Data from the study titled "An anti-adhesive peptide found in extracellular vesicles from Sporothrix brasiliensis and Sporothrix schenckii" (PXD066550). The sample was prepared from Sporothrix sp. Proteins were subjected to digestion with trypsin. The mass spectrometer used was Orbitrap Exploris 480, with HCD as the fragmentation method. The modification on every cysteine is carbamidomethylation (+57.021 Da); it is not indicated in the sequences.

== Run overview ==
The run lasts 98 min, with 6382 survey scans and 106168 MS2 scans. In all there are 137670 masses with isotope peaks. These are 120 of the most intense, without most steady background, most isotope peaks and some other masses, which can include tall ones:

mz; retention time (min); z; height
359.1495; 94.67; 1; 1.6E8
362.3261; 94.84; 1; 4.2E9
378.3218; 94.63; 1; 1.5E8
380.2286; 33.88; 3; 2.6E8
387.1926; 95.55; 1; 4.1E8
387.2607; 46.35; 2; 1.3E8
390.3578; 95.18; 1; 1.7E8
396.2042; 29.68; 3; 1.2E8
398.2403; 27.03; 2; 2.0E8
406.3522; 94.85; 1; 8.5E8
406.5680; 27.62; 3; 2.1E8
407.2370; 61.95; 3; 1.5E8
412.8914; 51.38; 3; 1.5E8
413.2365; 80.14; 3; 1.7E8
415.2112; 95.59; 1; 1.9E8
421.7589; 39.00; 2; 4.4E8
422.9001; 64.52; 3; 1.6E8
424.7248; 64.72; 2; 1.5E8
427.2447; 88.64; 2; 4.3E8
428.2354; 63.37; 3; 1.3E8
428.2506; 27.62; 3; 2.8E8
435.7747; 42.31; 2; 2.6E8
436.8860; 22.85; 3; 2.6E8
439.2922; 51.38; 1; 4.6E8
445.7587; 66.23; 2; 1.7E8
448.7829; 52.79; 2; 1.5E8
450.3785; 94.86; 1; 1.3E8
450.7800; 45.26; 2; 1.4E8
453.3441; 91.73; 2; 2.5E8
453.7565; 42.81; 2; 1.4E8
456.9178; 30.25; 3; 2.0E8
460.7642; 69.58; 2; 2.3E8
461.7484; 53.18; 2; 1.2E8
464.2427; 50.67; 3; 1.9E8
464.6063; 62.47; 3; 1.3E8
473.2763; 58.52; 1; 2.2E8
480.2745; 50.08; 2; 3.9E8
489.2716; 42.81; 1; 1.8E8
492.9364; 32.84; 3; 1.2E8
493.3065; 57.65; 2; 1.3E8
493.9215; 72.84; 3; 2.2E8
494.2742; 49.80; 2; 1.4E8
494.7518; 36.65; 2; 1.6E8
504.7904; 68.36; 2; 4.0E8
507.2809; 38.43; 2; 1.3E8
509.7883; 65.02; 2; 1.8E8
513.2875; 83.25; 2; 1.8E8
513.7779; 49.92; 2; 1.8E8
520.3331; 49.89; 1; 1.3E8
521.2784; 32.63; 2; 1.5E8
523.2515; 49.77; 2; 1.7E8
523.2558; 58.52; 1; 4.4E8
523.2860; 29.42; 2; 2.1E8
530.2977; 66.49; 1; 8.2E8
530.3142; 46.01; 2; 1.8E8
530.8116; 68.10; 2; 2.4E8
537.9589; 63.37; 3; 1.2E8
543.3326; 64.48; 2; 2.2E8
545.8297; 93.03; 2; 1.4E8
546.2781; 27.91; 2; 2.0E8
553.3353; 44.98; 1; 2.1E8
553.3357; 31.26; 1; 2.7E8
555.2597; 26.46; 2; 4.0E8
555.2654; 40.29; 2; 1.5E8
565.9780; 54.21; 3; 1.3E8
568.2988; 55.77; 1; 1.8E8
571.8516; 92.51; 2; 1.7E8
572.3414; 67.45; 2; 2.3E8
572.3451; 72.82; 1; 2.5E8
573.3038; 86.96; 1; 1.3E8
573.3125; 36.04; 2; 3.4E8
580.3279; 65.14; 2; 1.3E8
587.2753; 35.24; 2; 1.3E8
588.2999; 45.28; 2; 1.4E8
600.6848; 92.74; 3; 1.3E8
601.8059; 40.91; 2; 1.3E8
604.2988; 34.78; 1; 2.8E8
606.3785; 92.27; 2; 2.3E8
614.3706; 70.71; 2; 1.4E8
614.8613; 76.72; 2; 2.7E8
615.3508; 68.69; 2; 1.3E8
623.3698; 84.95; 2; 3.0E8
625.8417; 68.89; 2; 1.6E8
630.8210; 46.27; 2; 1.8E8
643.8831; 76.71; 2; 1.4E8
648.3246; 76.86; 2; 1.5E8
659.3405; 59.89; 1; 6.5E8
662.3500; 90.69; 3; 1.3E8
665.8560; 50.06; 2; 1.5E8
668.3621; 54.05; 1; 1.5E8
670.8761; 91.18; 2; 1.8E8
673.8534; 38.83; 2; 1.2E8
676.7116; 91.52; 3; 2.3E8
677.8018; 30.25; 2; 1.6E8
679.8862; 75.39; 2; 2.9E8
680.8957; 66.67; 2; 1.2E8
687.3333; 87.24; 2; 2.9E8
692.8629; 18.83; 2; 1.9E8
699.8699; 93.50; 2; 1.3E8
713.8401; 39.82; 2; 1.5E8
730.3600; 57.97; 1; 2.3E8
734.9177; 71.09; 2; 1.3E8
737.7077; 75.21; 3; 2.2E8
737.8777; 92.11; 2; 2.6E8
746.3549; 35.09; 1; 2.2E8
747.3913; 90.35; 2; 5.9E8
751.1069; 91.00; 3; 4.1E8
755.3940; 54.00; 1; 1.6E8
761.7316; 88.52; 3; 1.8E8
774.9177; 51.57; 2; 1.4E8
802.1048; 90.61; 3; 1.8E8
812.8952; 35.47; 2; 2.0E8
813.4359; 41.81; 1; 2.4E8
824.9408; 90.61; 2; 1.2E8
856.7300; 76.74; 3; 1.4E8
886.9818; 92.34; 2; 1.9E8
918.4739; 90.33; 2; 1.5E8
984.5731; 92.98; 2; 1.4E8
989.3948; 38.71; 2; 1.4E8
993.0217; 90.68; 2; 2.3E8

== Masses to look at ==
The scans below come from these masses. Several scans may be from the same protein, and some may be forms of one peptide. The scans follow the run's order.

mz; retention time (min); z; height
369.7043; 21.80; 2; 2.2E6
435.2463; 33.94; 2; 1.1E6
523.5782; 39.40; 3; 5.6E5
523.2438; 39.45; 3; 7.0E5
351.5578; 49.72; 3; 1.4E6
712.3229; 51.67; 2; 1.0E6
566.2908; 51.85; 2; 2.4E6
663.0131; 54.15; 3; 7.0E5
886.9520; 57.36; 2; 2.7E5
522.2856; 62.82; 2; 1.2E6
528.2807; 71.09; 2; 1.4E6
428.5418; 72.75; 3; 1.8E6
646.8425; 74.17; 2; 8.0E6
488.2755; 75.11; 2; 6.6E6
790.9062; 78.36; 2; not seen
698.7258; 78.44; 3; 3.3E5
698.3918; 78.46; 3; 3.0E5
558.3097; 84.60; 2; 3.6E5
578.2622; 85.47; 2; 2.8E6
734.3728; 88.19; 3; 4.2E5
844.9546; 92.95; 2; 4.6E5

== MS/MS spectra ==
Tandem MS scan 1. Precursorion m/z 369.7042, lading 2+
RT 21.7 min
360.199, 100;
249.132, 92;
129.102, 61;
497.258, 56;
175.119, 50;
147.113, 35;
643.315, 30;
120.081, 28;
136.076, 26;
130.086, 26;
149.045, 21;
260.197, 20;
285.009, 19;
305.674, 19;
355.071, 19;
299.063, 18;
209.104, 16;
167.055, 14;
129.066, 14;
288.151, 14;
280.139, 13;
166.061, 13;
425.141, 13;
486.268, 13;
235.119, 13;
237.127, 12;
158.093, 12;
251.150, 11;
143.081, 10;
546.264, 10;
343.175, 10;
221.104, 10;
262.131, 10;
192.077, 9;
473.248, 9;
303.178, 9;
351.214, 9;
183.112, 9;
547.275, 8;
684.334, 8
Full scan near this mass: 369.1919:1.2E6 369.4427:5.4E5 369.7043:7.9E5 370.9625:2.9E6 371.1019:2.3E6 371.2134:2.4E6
Ions assigned:
ion	m/z
y1 +R	175.119
y3 +NA	360.199
y4 +H	497.258
y4^2	249.132
y5^2 +I	305.674
b2 +AG	129.066
y1-17	158.093
y3-17	343.175
Possible identities:
- AGIHNAR (fair)

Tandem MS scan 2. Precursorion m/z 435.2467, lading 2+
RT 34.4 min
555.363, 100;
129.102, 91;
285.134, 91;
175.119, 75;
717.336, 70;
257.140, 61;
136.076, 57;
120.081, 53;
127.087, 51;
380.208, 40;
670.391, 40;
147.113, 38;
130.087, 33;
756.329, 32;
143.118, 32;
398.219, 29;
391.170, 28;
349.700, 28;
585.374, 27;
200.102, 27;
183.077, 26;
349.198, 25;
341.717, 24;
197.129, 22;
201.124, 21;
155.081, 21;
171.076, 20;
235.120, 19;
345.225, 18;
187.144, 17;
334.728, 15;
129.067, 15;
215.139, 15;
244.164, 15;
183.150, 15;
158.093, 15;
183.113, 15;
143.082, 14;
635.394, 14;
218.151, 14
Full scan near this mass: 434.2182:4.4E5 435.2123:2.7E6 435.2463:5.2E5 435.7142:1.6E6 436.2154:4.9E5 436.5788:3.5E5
Ions assigned:
ion	m/z
y1 +R	175.119
y3 +GL	345.225
y5 +PI	555.363
y6 +D	670.391
b2 +AQ	200.102
y1-17	158.093
b2-17	183.077
Possible identities:
- AQDPIGLR (good)

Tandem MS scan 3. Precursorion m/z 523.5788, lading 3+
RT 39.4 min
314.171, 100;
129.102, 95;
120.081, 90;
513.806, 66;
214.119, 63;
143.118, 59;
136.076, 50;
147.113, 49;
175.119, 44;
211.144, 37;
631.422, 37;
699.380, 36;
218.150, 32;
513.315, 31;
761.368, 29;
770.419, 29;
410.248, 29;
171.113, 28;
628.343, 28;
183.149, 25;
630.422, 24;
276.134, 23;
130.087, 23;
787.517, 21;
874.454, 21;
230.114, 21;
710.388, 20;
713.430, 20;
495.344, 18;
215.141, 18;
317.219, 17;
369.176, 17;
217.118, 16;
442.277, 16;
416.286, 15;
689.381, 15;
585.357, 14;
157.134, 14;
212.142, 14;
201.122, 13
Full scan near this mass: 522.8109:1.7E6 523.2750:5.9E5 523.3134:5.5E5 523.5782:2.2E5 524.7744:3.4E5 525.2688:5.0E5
Ions assigned: none made
Possible identities: unknown

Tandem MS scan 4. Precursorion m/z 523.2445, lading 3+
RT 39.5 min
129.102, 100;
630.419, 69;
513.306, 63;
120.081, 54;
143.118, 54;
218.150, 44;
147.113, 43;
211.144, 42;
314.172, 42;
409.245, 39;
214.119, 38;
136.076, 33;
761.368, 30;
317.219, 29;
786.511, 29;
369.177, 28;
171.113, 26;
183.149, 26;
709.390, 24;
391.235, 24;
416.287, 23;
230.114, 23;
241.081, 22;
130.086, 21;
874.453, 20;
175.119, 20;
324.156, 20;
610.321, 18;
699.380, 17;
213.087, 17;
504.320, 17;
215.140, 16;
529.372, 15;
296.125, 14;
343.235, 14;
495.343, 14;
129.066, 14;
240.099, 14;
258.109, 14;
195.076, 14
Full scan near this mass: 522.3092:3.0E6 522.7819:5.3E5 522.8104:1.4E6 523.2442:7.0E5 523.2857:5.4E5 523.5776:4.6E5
Ions assigned:
ion	m/z
y1 +R	175.119
imm. Y	136.076
Possible identities:
- NEQYLAYTTHDGR (tentative)
- GLALTGWDVMM[Oxidation]DDK (speculative)
The fragments do not clearly separate these candidates.

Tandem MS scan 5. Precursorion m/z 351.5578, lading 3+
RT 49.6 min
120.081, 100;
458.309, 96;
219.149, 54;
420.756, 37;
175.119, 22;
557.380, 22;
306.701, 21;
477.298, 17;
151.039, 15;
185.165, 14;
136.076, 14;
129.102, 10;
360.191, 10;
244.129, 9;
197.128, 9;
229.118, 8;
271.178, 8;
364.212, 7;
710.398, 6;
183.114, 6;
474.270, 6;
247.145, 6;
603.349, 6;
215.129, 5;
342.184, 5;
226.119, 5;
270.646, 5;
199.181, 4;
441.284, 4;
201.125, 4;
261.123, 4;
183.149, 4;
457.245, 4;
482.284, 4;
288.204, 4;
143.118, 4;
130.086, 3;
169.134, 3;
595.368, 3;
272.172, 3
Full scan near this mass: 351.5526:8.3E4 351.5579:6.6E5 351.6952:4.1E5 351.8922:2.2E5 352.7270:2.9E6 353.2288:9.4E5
Ions assigned:
ion	m/z
y1 +R	175.119
y2 +P	272.172
y5^2 +IAR	306.701
y6^2 +D	364.212
y7^2 +L	420.756
y8^2 +L	477.298
y4-17	482.284
y5-17	595.368
y6-17	710.398
a2	185.165
Possible identities:
- VLLDIARPR (firm)

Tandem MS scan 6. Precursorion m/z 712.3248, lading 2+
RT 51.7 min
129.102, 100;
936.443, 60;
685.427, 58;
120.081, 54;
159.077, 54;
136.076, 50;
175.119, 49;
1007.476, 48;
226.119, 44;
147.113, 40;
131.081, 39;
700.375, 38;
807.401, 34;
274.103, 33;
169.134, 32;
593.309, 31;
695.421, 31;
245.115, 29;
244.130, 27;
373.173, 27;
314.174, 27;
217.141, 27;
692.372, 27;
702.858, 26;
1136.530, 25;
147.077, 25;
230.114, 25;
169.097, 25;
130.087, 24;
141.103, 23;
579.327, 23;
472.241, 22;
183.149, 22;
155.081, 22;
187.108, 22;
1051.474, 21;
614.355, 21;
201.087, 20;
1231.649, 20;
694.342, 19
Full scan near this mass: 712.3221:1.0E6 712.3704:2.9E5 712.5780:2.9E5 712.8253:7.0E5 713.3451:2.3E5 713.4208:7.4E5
Ions assigned: none made
Possible identities: unidentified

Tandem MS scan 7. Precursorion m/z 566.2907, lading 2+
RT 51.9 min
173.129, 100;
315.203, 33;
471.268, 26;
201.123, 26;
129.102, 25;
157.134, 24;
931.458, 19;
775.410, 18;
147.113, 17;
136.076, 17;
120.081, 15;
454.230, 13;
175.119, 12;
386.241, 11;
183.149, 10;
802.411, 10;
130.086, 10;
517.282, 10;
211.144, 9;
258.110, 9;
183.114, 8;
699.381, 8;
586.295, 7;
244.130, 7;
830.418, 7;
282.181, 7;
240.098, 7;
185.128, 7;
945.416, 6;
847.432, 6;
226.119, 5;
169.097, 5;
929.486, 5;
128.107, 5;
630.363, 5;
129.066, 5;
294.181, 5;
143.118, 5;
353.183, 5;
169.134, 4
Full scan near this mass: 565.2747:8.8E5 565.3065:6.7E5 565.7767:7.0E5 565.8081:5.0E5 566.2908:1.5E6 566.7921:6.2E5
Ions assigned:
ion	m/z
y1 +R	175.119
y6	775.410
b2 +EQ	258.110
b4 +VP	454.230
b2-18	240.098
imm. F	120.081
Possible identities:
- EQVPIENFR (tentative)
- AGDLM[Oxidation]SSLPPK (speculative)
The fragments do not clearly separate these candidates.

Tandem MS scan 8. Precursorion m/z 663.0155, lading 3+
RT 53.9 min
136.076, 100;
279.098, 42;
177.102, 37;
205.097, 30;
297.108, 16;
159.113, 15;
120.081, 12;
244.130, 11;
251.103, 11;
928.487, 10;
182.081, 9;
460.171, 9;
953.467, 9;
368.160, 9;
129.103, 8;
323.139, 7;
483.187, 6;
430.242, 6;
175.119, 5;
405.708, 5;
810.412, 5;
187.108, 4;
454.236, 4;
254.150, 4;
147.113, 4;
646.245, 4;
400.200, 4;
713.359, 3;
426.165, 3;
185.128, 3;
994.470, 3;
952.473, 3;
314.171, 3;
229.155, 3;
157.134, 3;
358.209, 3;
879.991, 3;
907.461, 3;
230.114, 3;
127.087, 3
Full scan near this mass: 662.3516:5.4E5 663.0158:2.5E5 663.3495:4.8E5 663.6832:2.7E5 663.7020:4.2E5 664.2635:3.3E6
Ions assigned:
ion	m/z
y1 +R	175.119
y4 +PSA	430.242
y7 +PAD	713.359
y8 +P	810.412
y8^2	405.708
y9 +P	907.461
y9^2	454.236
Possible identities:
- GAHIVSLSVESPPPADPSAR (good)

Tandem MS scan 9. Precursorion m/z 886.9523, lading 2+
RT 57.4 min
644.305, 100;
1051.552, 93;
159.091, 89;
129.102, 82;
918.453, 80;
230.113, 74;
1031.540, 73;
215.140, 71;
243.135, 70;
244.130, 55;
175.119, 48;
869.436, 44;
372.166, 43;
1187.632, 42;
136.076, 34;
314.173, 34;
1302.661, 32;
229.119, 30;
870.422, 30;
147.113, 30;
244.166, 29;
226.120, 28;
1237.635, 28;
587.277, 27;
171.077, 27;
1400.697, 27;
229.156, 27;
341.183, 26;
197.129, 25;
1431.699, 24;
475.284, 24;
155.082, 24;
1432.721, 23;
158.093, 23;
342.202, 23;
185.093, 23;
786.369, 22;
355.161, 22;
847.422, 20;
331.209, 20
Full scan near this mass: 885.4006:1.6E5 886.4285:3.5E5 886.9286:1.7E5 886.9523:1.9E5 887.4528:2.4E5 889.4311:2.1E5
Ions assigned:
ion	m/z
y1 +K	147.113
y4 +TQV	475.284
y7 +QDE	847.422
y8 +A	918.453
y9 +L	1031.540
y11 +GV	1187.632
y12 +D	1302.661
y13 +E	1431.699
b2 +EI	243.135
b3 +V	342.202
y1-18	129.102
y2-17	229.156
a2	215.140
Possible identities:
- EIVEDGVLAQDETQVK (firm)

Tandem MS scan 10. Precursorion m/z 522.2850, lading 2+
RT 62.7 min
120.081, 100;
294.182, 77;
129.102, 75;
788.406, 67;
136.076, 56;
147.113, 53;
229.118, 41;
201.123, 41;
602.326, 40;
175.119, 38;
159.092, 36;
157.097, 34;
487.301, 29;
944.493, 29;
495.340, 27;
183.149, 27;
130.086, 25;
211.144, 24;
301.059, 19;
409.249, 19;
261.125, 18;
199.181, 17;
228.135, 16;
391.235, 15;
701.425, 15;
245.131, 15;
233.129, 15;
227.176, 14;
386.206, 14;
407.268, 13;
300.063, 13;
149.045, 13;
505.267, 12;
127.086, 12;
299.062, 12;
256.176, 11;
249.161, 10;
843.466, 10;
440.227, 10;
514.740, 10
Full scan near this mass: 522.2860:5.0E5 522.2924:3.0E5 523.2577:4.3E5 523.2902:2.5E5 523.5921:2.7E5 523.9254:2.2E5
Ions assigned:
ion	m/z
y1 +R	175.119
y4 +LQA	487.301
y5 +D	602.326
y6 +W	788.406
y8 +GV	944.493
b2 +VG	157.097
a2	129.102
imm. W	159.092
Possible identities:
- VGVWDLQAR (good)

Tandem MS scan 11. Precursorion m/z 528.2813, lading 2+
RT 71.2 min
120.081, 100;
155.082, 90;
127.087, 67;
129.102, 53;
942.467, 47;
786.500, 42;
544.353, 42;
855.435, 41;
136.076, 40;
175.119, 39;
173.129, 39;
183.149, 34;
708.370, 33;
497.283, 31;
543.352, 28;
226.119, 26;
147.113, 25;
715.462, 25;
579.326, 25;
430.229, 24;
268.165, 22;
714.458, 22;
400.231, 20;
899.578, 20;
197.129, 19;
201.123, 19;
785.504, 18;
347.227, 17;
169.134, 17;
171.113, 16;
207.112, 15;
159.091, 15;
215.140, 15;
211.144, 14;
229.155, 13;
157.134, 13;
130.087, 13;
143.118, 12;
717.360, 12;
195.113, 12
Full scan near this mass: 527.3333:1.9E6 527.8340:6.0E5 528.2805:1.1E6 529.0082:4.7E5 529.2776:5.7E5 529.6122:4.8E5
Ions assigned:
ion	m/z
y1 +R	175.119
y4 +QLY	579.326
y5 +E	708.370
y6 +F	855.435
y7 +S	942.467
b2 +LS	201.123
a2	173.129
imm. F	120.081
imm. Y	136.076
Possible identities:
- LSFEQLYR (firm)

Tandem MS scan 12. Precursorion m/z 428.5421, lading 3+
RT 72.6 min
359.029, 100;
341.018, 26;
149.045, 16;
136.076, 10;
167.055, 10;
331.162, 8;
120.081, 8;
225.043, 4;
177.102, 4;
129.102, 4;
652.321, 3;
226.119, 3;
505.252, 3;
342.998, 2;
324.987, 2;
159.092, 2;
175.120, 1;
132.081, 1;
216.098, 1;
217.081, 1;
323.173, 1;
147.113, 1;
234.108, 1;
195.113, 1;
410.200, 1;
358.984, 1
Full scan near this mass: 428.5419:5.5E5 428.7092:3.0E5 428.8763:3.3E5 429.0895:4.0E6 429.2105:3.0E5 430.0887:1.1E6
Ions assigned:
ion	m/z
y1 +K	147.113
y1-18	129.102
imm. F	120.081
imm. Y	136.076
imm. W	159.092
Possible identities:
- YGWYEYFKK (speculative)

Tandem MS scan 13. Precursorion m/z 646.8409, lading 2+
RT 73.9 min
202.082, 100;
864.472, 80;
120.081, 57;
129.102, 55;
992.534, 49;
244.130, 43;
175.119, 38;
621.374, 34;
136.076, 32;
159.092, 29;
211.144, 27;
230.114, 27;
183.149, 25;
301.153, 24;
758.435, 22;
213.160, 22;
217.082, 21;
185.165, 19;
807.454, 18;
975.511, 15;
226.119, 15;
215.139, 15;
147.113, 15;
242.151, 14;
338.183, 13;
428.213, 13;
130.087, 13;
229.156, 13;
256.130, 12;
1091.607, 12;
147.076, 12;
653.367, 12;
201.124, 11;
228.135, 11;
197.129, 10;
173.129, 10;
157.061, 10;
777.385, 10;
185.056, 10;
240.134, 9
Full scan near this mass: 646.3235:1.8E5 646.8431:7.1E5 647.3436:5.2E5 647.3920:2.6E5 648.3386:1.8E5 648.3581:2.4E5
Ions assigned:
ion	m/z
y1 +R	175.119
y2 +Y	338.183
y5 +GLI	621.374
y6 +W	807.454
y7 +G	864.472
y8 +Q	992.534
y9 +V	1091.607
b2 +SN	202.082
b3 +V	301.153
y8-17	975.511
b2-17	185.056
int VQ	228.135
imm. Y	136.076
imm. W	159.092
Possible identities:
- SNVQGWGLIYR (firm)

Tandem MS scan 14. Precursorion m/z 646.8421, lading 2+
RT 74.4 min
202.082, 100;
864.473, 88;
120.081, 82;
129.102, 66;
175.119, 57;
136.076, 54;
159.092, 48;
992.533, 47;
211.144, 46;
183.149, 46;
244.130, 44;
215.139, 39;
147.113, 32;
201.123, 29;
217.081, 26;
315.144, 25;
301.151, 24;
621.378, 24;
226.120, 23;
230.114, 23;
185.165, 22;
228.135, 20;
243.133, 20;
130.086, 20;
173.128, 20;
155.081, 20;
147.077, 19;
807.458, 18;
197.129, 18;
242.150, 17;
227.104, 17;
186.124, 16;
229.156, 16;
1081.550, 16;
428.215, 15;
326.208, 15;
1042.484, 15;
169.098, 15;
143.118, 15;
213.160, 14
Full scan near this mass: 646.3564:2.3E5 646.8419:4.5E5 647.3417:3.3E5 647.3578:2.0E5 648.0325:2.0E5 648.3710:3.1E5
Same precursor as scan 13. The peaks in common include scan 13's b2, b3, y1, y5, y6, y7 and y8.
Ions assigned:
ion	m/z
y1 +R	175.119
y5	621.378
y6 +W	807.458
y7 +G	864.473
y8 +Q	992.533
b2 +SN	202.082
b3 +V	301.151
imm. Y	136.076
imm. W	159.092
Possible identities:
- SNVQGWGLIYR (firm)

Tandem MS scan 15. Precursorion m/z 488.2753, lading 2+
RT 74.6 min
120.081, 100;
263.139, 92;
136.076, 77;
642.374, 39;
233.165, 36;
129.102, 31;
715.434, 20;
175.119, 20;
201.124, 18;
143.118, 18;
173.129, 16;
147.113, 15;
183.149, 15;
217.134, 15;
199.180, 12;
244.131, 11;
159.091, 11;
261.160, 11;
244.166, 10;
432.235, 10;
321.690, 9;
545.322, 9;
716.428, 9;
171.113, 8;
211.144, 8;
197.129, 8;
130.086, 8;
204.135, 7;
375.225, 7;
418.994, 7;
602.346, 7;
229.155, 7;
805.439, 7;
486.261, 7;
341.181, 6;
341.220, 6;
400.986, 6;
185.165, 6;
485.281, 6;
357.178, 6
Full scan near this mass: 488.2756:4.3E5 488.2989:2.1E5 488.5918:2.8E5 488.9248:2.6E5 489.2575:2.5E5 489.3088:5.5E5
Ions assigned:
ion	m/z
y1 +R	175.119
y3 +WA	432.235
y4 +L	545.322
y5 +P	642.374
y5^2	321.690
y6 +Y	805.439
b2 +GI	171.113
a2	143.118
imm. Y	136.076
imm. W	159.091
Possible identities:
- GIYPLWAR (tentative)
- GLYPLWAR (tentative)
The I/L forms fit the peaks equally well.

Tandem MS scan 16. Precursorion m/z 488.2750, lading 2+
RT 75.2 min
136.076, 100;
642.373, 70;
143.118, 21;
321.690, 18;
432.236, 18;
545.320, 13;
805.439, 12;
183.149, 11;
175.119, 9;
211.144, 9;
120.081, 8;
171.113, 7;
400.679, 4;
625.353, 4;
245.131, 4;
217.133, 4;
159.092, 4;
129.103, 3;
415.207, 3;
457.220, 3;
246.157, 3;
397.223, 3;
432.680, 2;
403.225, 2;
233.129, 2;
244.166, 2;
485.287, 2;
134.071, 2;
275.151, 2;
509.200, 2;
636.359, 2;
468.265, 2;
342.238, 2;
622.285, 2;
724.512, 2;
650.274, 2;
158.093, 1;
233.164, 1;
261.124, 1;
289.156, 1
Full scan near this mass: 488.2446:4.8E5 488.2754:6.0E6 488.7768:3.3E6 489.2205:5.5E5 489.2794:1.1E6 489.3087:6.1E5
Ions assigned:
ion	m/z
y1 +R	175.119
y2 +A	246.157
y3 +W	432.236
y4 +L	545.320
y5 +P	642.373
y5^2	321.690
y6 +Y	805.439
y6^2	403.225
b2 +GI	171.113
y1-17	158.093
y3-17	415.207
y5-17	625.353
a2	143.118
int PL-28	183.149
int PL	211.144
int YP-28	233.129
int YP	261.124
int PLW	397.223
imm. Y	136.076
imm. W	159.092
Possible identities:
- GIYPLWAR (tentative)
- GLYPLWAR (tentative)
The I/L forms fit the peaks equally well.

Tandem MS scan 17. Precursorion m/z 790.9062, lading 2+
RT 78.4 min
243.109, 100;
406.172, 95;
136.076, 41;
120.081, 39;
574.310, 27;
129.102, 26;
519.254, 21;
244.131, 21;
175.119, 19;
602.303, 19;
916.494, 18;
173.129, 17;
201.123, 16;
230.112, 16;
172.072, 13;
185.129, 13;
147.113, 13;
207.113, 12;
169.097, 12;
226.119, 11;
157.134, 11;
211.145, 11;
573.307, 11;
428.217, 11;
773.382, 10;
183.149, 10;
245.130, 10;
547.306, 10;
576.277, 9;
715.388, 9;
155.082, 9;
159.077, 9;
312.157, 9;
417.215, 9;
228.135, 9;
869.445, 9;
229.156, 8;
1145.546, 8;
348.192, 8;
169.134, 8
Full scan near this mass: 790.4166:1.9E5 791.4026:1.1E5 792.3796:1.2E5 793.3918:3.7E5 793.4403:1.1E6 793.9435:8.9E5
Ions assigned:
ion	m/z
y1 +K	147.113
y7	869.445
b2 +LA	185.129
y1-18	129.102
a2	157.134
imm. Y	136.076
Possible identities:
- LAAGGDAGVISLYDMK (tentative)

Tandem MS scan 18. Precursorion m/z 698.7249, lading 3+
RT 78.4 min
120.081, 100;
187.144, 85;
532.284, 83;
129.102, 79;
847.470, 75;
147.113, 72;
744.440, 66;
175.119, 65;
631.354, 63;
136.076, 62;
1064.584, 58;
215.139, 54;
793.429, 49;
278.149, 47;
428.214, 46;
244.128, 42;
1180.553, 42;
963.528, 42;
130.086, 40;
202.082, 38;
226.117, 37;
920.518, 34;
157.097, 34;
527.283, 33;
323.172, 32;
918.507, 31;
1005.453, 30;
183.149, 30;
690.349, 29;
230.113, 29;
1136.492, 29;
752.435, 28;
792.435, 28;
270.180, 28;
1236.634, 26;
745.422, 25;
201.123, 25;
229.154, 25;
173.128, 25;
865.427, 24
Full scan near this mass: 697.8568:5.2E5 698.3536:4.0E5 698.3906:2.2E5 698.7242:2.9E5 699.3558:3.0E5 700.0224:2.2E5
Ions assigned:
ion	m/z
y1 +R	175.119
y6	532.284
y7 +V	631.354
y8 +L	744.440
b2 +VT	201.123
b7	752.435
b9 +PA	920.518
b12 +MGQ	1236.634
a2	173.128
int ATA-18	226.117
int GAT	230.113
int ATA	244.128
int LVG	270.180
Possible identities:
- VTVTHLTPAMGQILVGGATAR picked at isotope +1 (good)

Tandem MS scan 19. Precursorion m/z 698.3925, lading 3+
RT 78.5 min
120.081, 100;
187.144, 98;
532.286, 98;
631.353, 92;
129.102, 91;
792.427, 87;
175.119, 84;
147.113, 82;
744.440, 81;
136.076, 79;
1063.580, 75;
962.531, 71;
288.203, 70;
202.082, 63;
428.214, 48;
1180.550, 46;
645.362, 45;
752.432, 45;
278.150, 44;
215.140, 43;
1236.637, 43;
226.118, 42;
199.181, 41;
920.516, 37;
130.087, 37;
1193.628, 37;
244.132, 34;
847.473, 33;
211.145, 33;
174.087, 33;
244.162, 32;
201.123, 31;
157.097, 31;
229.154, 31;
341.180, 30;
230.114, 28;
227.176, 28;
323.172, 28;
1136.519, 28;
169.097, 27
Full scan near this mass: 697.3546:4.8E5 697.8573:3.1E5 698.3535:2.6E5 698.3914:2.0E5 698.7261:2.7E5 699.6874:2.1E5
Ions assigned:
ion	m/z
y1 +R	175.119
y6	532.286
y7 +V	631.353
y8 +L	744.440
b2 +VT	201.123
b7	752.432
b9 +PA	920.516
b12 +MGQ	1236.637
int ATA-18	226.118
int GAT	230.114
int ATA	244.132
Possible identities:
- VTVTHLTPAMGQILVGGATAR (good)

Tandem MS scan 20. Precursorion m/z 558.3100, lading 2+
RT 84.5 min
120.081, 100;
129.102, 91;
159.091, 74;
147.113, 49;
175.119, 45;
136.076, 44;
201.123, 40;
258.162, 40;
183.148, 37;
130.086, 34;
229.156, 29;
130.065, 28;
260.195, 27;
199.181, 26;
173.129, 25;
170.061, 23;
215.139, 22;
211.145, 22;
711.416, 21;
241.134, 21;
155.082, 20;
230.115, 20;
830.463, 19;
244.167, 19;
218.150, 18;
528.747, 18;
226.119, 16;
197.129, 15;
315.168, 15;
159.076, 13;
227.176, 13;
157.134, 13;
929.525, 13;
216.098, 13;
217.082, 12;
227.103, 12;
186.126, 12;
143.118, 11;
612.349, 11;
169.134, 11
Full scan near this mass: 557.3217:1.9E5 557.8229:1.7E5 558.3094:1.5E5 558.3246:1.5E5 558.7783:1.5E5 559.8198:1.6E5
Ions assigned:
ion	m/z
y1 +K	147.113
y2 +L	260.195
y7	830.463
y8 +V	929.525
y1-18	129.102
y1-17	130.086
a2	258.162
imm. W	159.091
Possible identities:
- WVNDILDLK (firm)

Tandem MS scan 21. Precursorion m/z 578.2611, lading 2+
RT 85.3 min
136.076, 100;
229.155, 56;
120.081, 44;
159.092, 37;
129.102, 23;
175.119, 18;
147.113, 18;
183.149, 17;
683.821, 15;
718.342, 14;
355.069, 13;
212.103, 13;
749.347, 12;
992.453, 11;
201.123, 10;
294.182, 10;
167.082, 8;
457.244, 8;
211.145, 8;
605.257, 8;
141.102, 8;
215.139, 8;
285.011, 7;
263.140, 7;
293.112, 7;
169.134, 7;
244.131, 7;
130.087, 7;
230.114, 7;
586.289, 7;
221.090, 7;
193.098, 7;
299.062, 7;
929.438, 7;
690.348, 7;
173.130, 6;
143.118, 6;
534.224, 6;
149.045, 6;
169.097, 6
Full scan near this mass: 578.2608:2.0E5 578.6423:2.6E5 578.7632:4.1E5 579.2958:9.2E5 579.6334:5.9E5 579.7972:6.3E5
Ions assigned:
ion	m/z
y1 +K	147.113
y2 +F	294.182
y3 +Y	457.244
y4 +E	586.289
y5 +Y	749.347
y7 +GW	992.453
b2 +YG	221.090
y1-18	129.102
y1-17	130.087
a2	193.098
int YE	293.112
imm. F	120.081
imm. Y	136.076
imm. W	159.092
Possible identities:
- YGWYEYFK (firm)

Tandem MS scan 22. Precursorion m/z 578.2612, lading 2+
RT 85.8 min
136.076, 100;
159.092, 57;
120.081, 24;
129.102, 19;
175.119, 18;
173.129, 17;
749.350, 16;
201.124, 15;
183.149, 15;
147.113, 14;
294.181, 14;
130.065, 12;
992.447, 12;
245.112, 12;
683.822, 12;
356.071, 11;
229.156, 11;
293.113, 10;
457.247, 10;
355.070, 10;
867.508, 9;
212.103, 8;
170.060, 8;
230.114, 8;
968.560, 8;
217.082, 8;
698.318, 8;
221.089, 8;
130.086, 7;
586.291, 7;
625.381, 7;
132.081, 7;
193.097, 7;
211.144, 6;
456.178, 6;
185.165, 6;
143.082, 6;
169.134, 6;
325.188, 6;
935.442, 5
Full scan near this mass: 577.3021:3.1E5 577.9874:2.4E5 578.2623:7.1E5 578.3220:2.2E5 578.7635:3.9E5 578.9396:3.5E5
Same precursor as scan 21. Shared peaks include that scan's b2, y1, y2, y3, y4, y5 and y7.
Ions assigned:
ion	m/z
y1 +K	147.113
y2 +F	294.181
y3 +Y	457.247
y4 +E	586.291
y5 +Y	749.350
y6 +W	935.442
y7 +G	992.447
b2 +YG	221.089
y1-18	129.102
y1-17	130.086
a2	193.097
int YE	293.113
int YEY	456.178
imm. F	120.081
imm. Y	136.076
imm. W	159.092
Possible identities:
- YGWYEYFK (firm)

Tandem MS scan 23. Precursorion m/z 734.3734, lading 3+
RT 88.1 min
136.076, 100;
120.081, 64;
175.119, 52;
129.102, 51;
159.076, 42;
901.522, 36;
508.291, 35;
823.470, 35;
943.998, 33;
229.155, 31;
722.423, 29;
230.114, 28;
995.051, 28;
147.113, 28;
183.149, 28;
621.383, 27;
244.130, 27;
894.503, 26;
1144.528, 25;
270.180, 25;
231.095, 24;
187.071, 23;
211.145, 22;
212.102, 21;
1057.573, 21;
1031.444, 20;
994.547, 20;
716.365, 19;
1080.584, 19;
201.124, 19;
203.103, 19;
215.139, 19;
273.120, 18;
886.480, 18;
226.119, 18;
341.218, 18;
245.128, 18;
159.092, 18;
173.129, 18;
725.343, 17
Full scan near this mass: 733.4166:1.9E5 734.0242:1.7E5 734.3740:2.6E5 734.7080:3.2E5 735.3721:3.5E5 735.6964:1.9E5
Ions assigned:
ion	m/z
y1 +R	175.119
y4 +GLY	508.291
y5 +I	621.383
y6 +T	722.423
y7 +T	823.470
y8 +A	894.503
y9 +Y	1057.573
y15^2	886.480
y16^2 +D	943.998
b2 +DA	187.071
b9	1031.444
b10 +I	1144.528
a2	159.076
int TT	203.103
int TI	215.139
int PF	245.128
imm. F	120.081
imm. Y	136.076
Possible identities:
- DAQDSNRPFIYATTIGLYR (firm)

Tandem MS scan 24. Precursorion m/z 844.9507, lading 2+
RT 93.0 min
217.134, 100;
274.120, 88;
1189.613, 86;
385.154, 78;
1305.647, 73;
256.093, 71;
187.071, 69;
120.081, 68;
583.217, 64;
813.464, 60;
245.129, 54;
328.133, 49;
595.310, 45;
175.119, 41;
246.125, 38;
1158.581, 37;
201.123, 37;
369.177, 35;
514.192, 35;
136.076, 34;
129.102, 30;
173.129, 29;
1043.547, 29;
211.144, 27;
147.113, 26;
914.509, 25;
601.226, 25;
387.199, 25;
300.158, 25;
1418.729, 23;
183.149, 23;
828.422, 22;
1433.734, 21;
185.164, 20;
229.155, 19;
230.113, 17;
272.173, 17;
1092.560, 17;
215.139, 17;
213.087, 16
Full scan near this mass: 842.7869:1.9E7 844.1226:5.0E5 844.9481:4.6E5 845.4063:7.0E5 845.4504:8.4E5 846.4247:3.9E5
Ions assigned:
ion	m/z
y1 +K	147.113
y10	1092.560
y11 +P	1189.613
y11^2	595.310
y13 +PF	1433.734
y1-18	129.102
y2-17	201.123
imm. F	120.081
Possible identities:
- AALPFPDEADLAFLAK (good)

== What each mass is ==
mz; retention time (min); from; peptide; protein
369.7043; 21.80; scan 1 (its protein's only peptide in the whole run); AGIHNAR (uncertain); RTA1 domain protein (A0ABP0DXM0), if the peptide is right (rests on one peptide)
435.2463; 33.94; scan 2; AQDPIGLR; LYS2
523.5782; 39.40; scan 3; unassigned; -
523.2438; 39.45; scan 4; NEQYLAYTTHDGR (uncertain); a variant or close relative of Ski complex subunit Rec14 (A0ABP0CQI2), if the peptide is right
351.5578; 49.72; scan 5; VLLDIARPR; LYS2
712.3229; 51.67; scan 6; unassigned; -
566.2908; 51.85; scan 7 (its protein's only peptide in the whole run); EQVPIENFR (uncertain); IDI1, if the peptide is right (rests on one peptide)
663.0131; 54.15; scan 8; GAHIVSLSVESPPPADPSAR; smb1
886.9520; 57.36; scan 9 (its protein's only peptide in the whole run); EIVEDGVLAQDETQVK; DLD2 (rests on one peptide)
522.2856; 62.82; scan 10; VGVWDLQAR; Ski complex subunit Rec14 (A0ABP0CQI2)
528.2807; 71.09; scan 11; LSFEQLYR; Cullin family profile domain-containing protein (A0ABP0CEX8)
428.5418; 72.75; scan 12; YGWYEYFKK (only a guess); PIC2, if the peptide is right
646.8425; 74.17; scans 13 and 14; SNVQGWGLIYR; a variant or close relative of PIC2
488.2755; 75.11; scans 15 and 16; GIYPLWAR (I or L uncertain); PIC2
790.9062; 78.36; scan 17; LAAGGDAGVISLYDMK (uncertain); Ski complex subunit Rec14 (A0ABP0CQI2), if the peptide is right
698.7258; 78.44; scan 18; VTVTHLTPAMGQILVGGATAR picked at isotope +1; LYS2
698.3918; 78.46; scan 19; VTVTHLTPAMGQILVGGATAR; LYS2
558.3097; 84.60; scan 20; WVNDILDLK; Cullin family profile domain-containing protein (A0ABP0CEX8)
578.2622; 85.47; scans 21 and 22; YGWYEYFK; PIC2
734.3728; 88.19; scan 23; DAQDSNRPFIYATTIGLYR; a variant or close relative of Cullin family profile domain-containing protein (A0ABP0CEX8)
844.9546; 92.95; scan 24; AALPFPDEADLAFLAK; LYS2

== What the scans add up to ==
- Scans 2, 5, 18, 19 and 24: 4 peptides of Alpha-aminoadipate reductase (LYS2, A0ABP0AXL1, Sporothrix eucalyptigena). These scans cover residues 117-125, 290-310, 599-614 and 700-707 of its 1179 residues.
- Scans 11, 20 and 23: 3 peptides of Cullin family profile domain-containing protein (SEUCBS140593_007315, A0ABP0CEX8, Sporothrix eucalyptigena) or of its close relatives.
- Scans 13, 14, 15, 16, 21 and 22: 3 peptides of Cu/Pi carrier (PIC2, A0ABP0BDU2, Sporothrix eucalyptigena) or of its close relatives. Scan 12 may belong here too.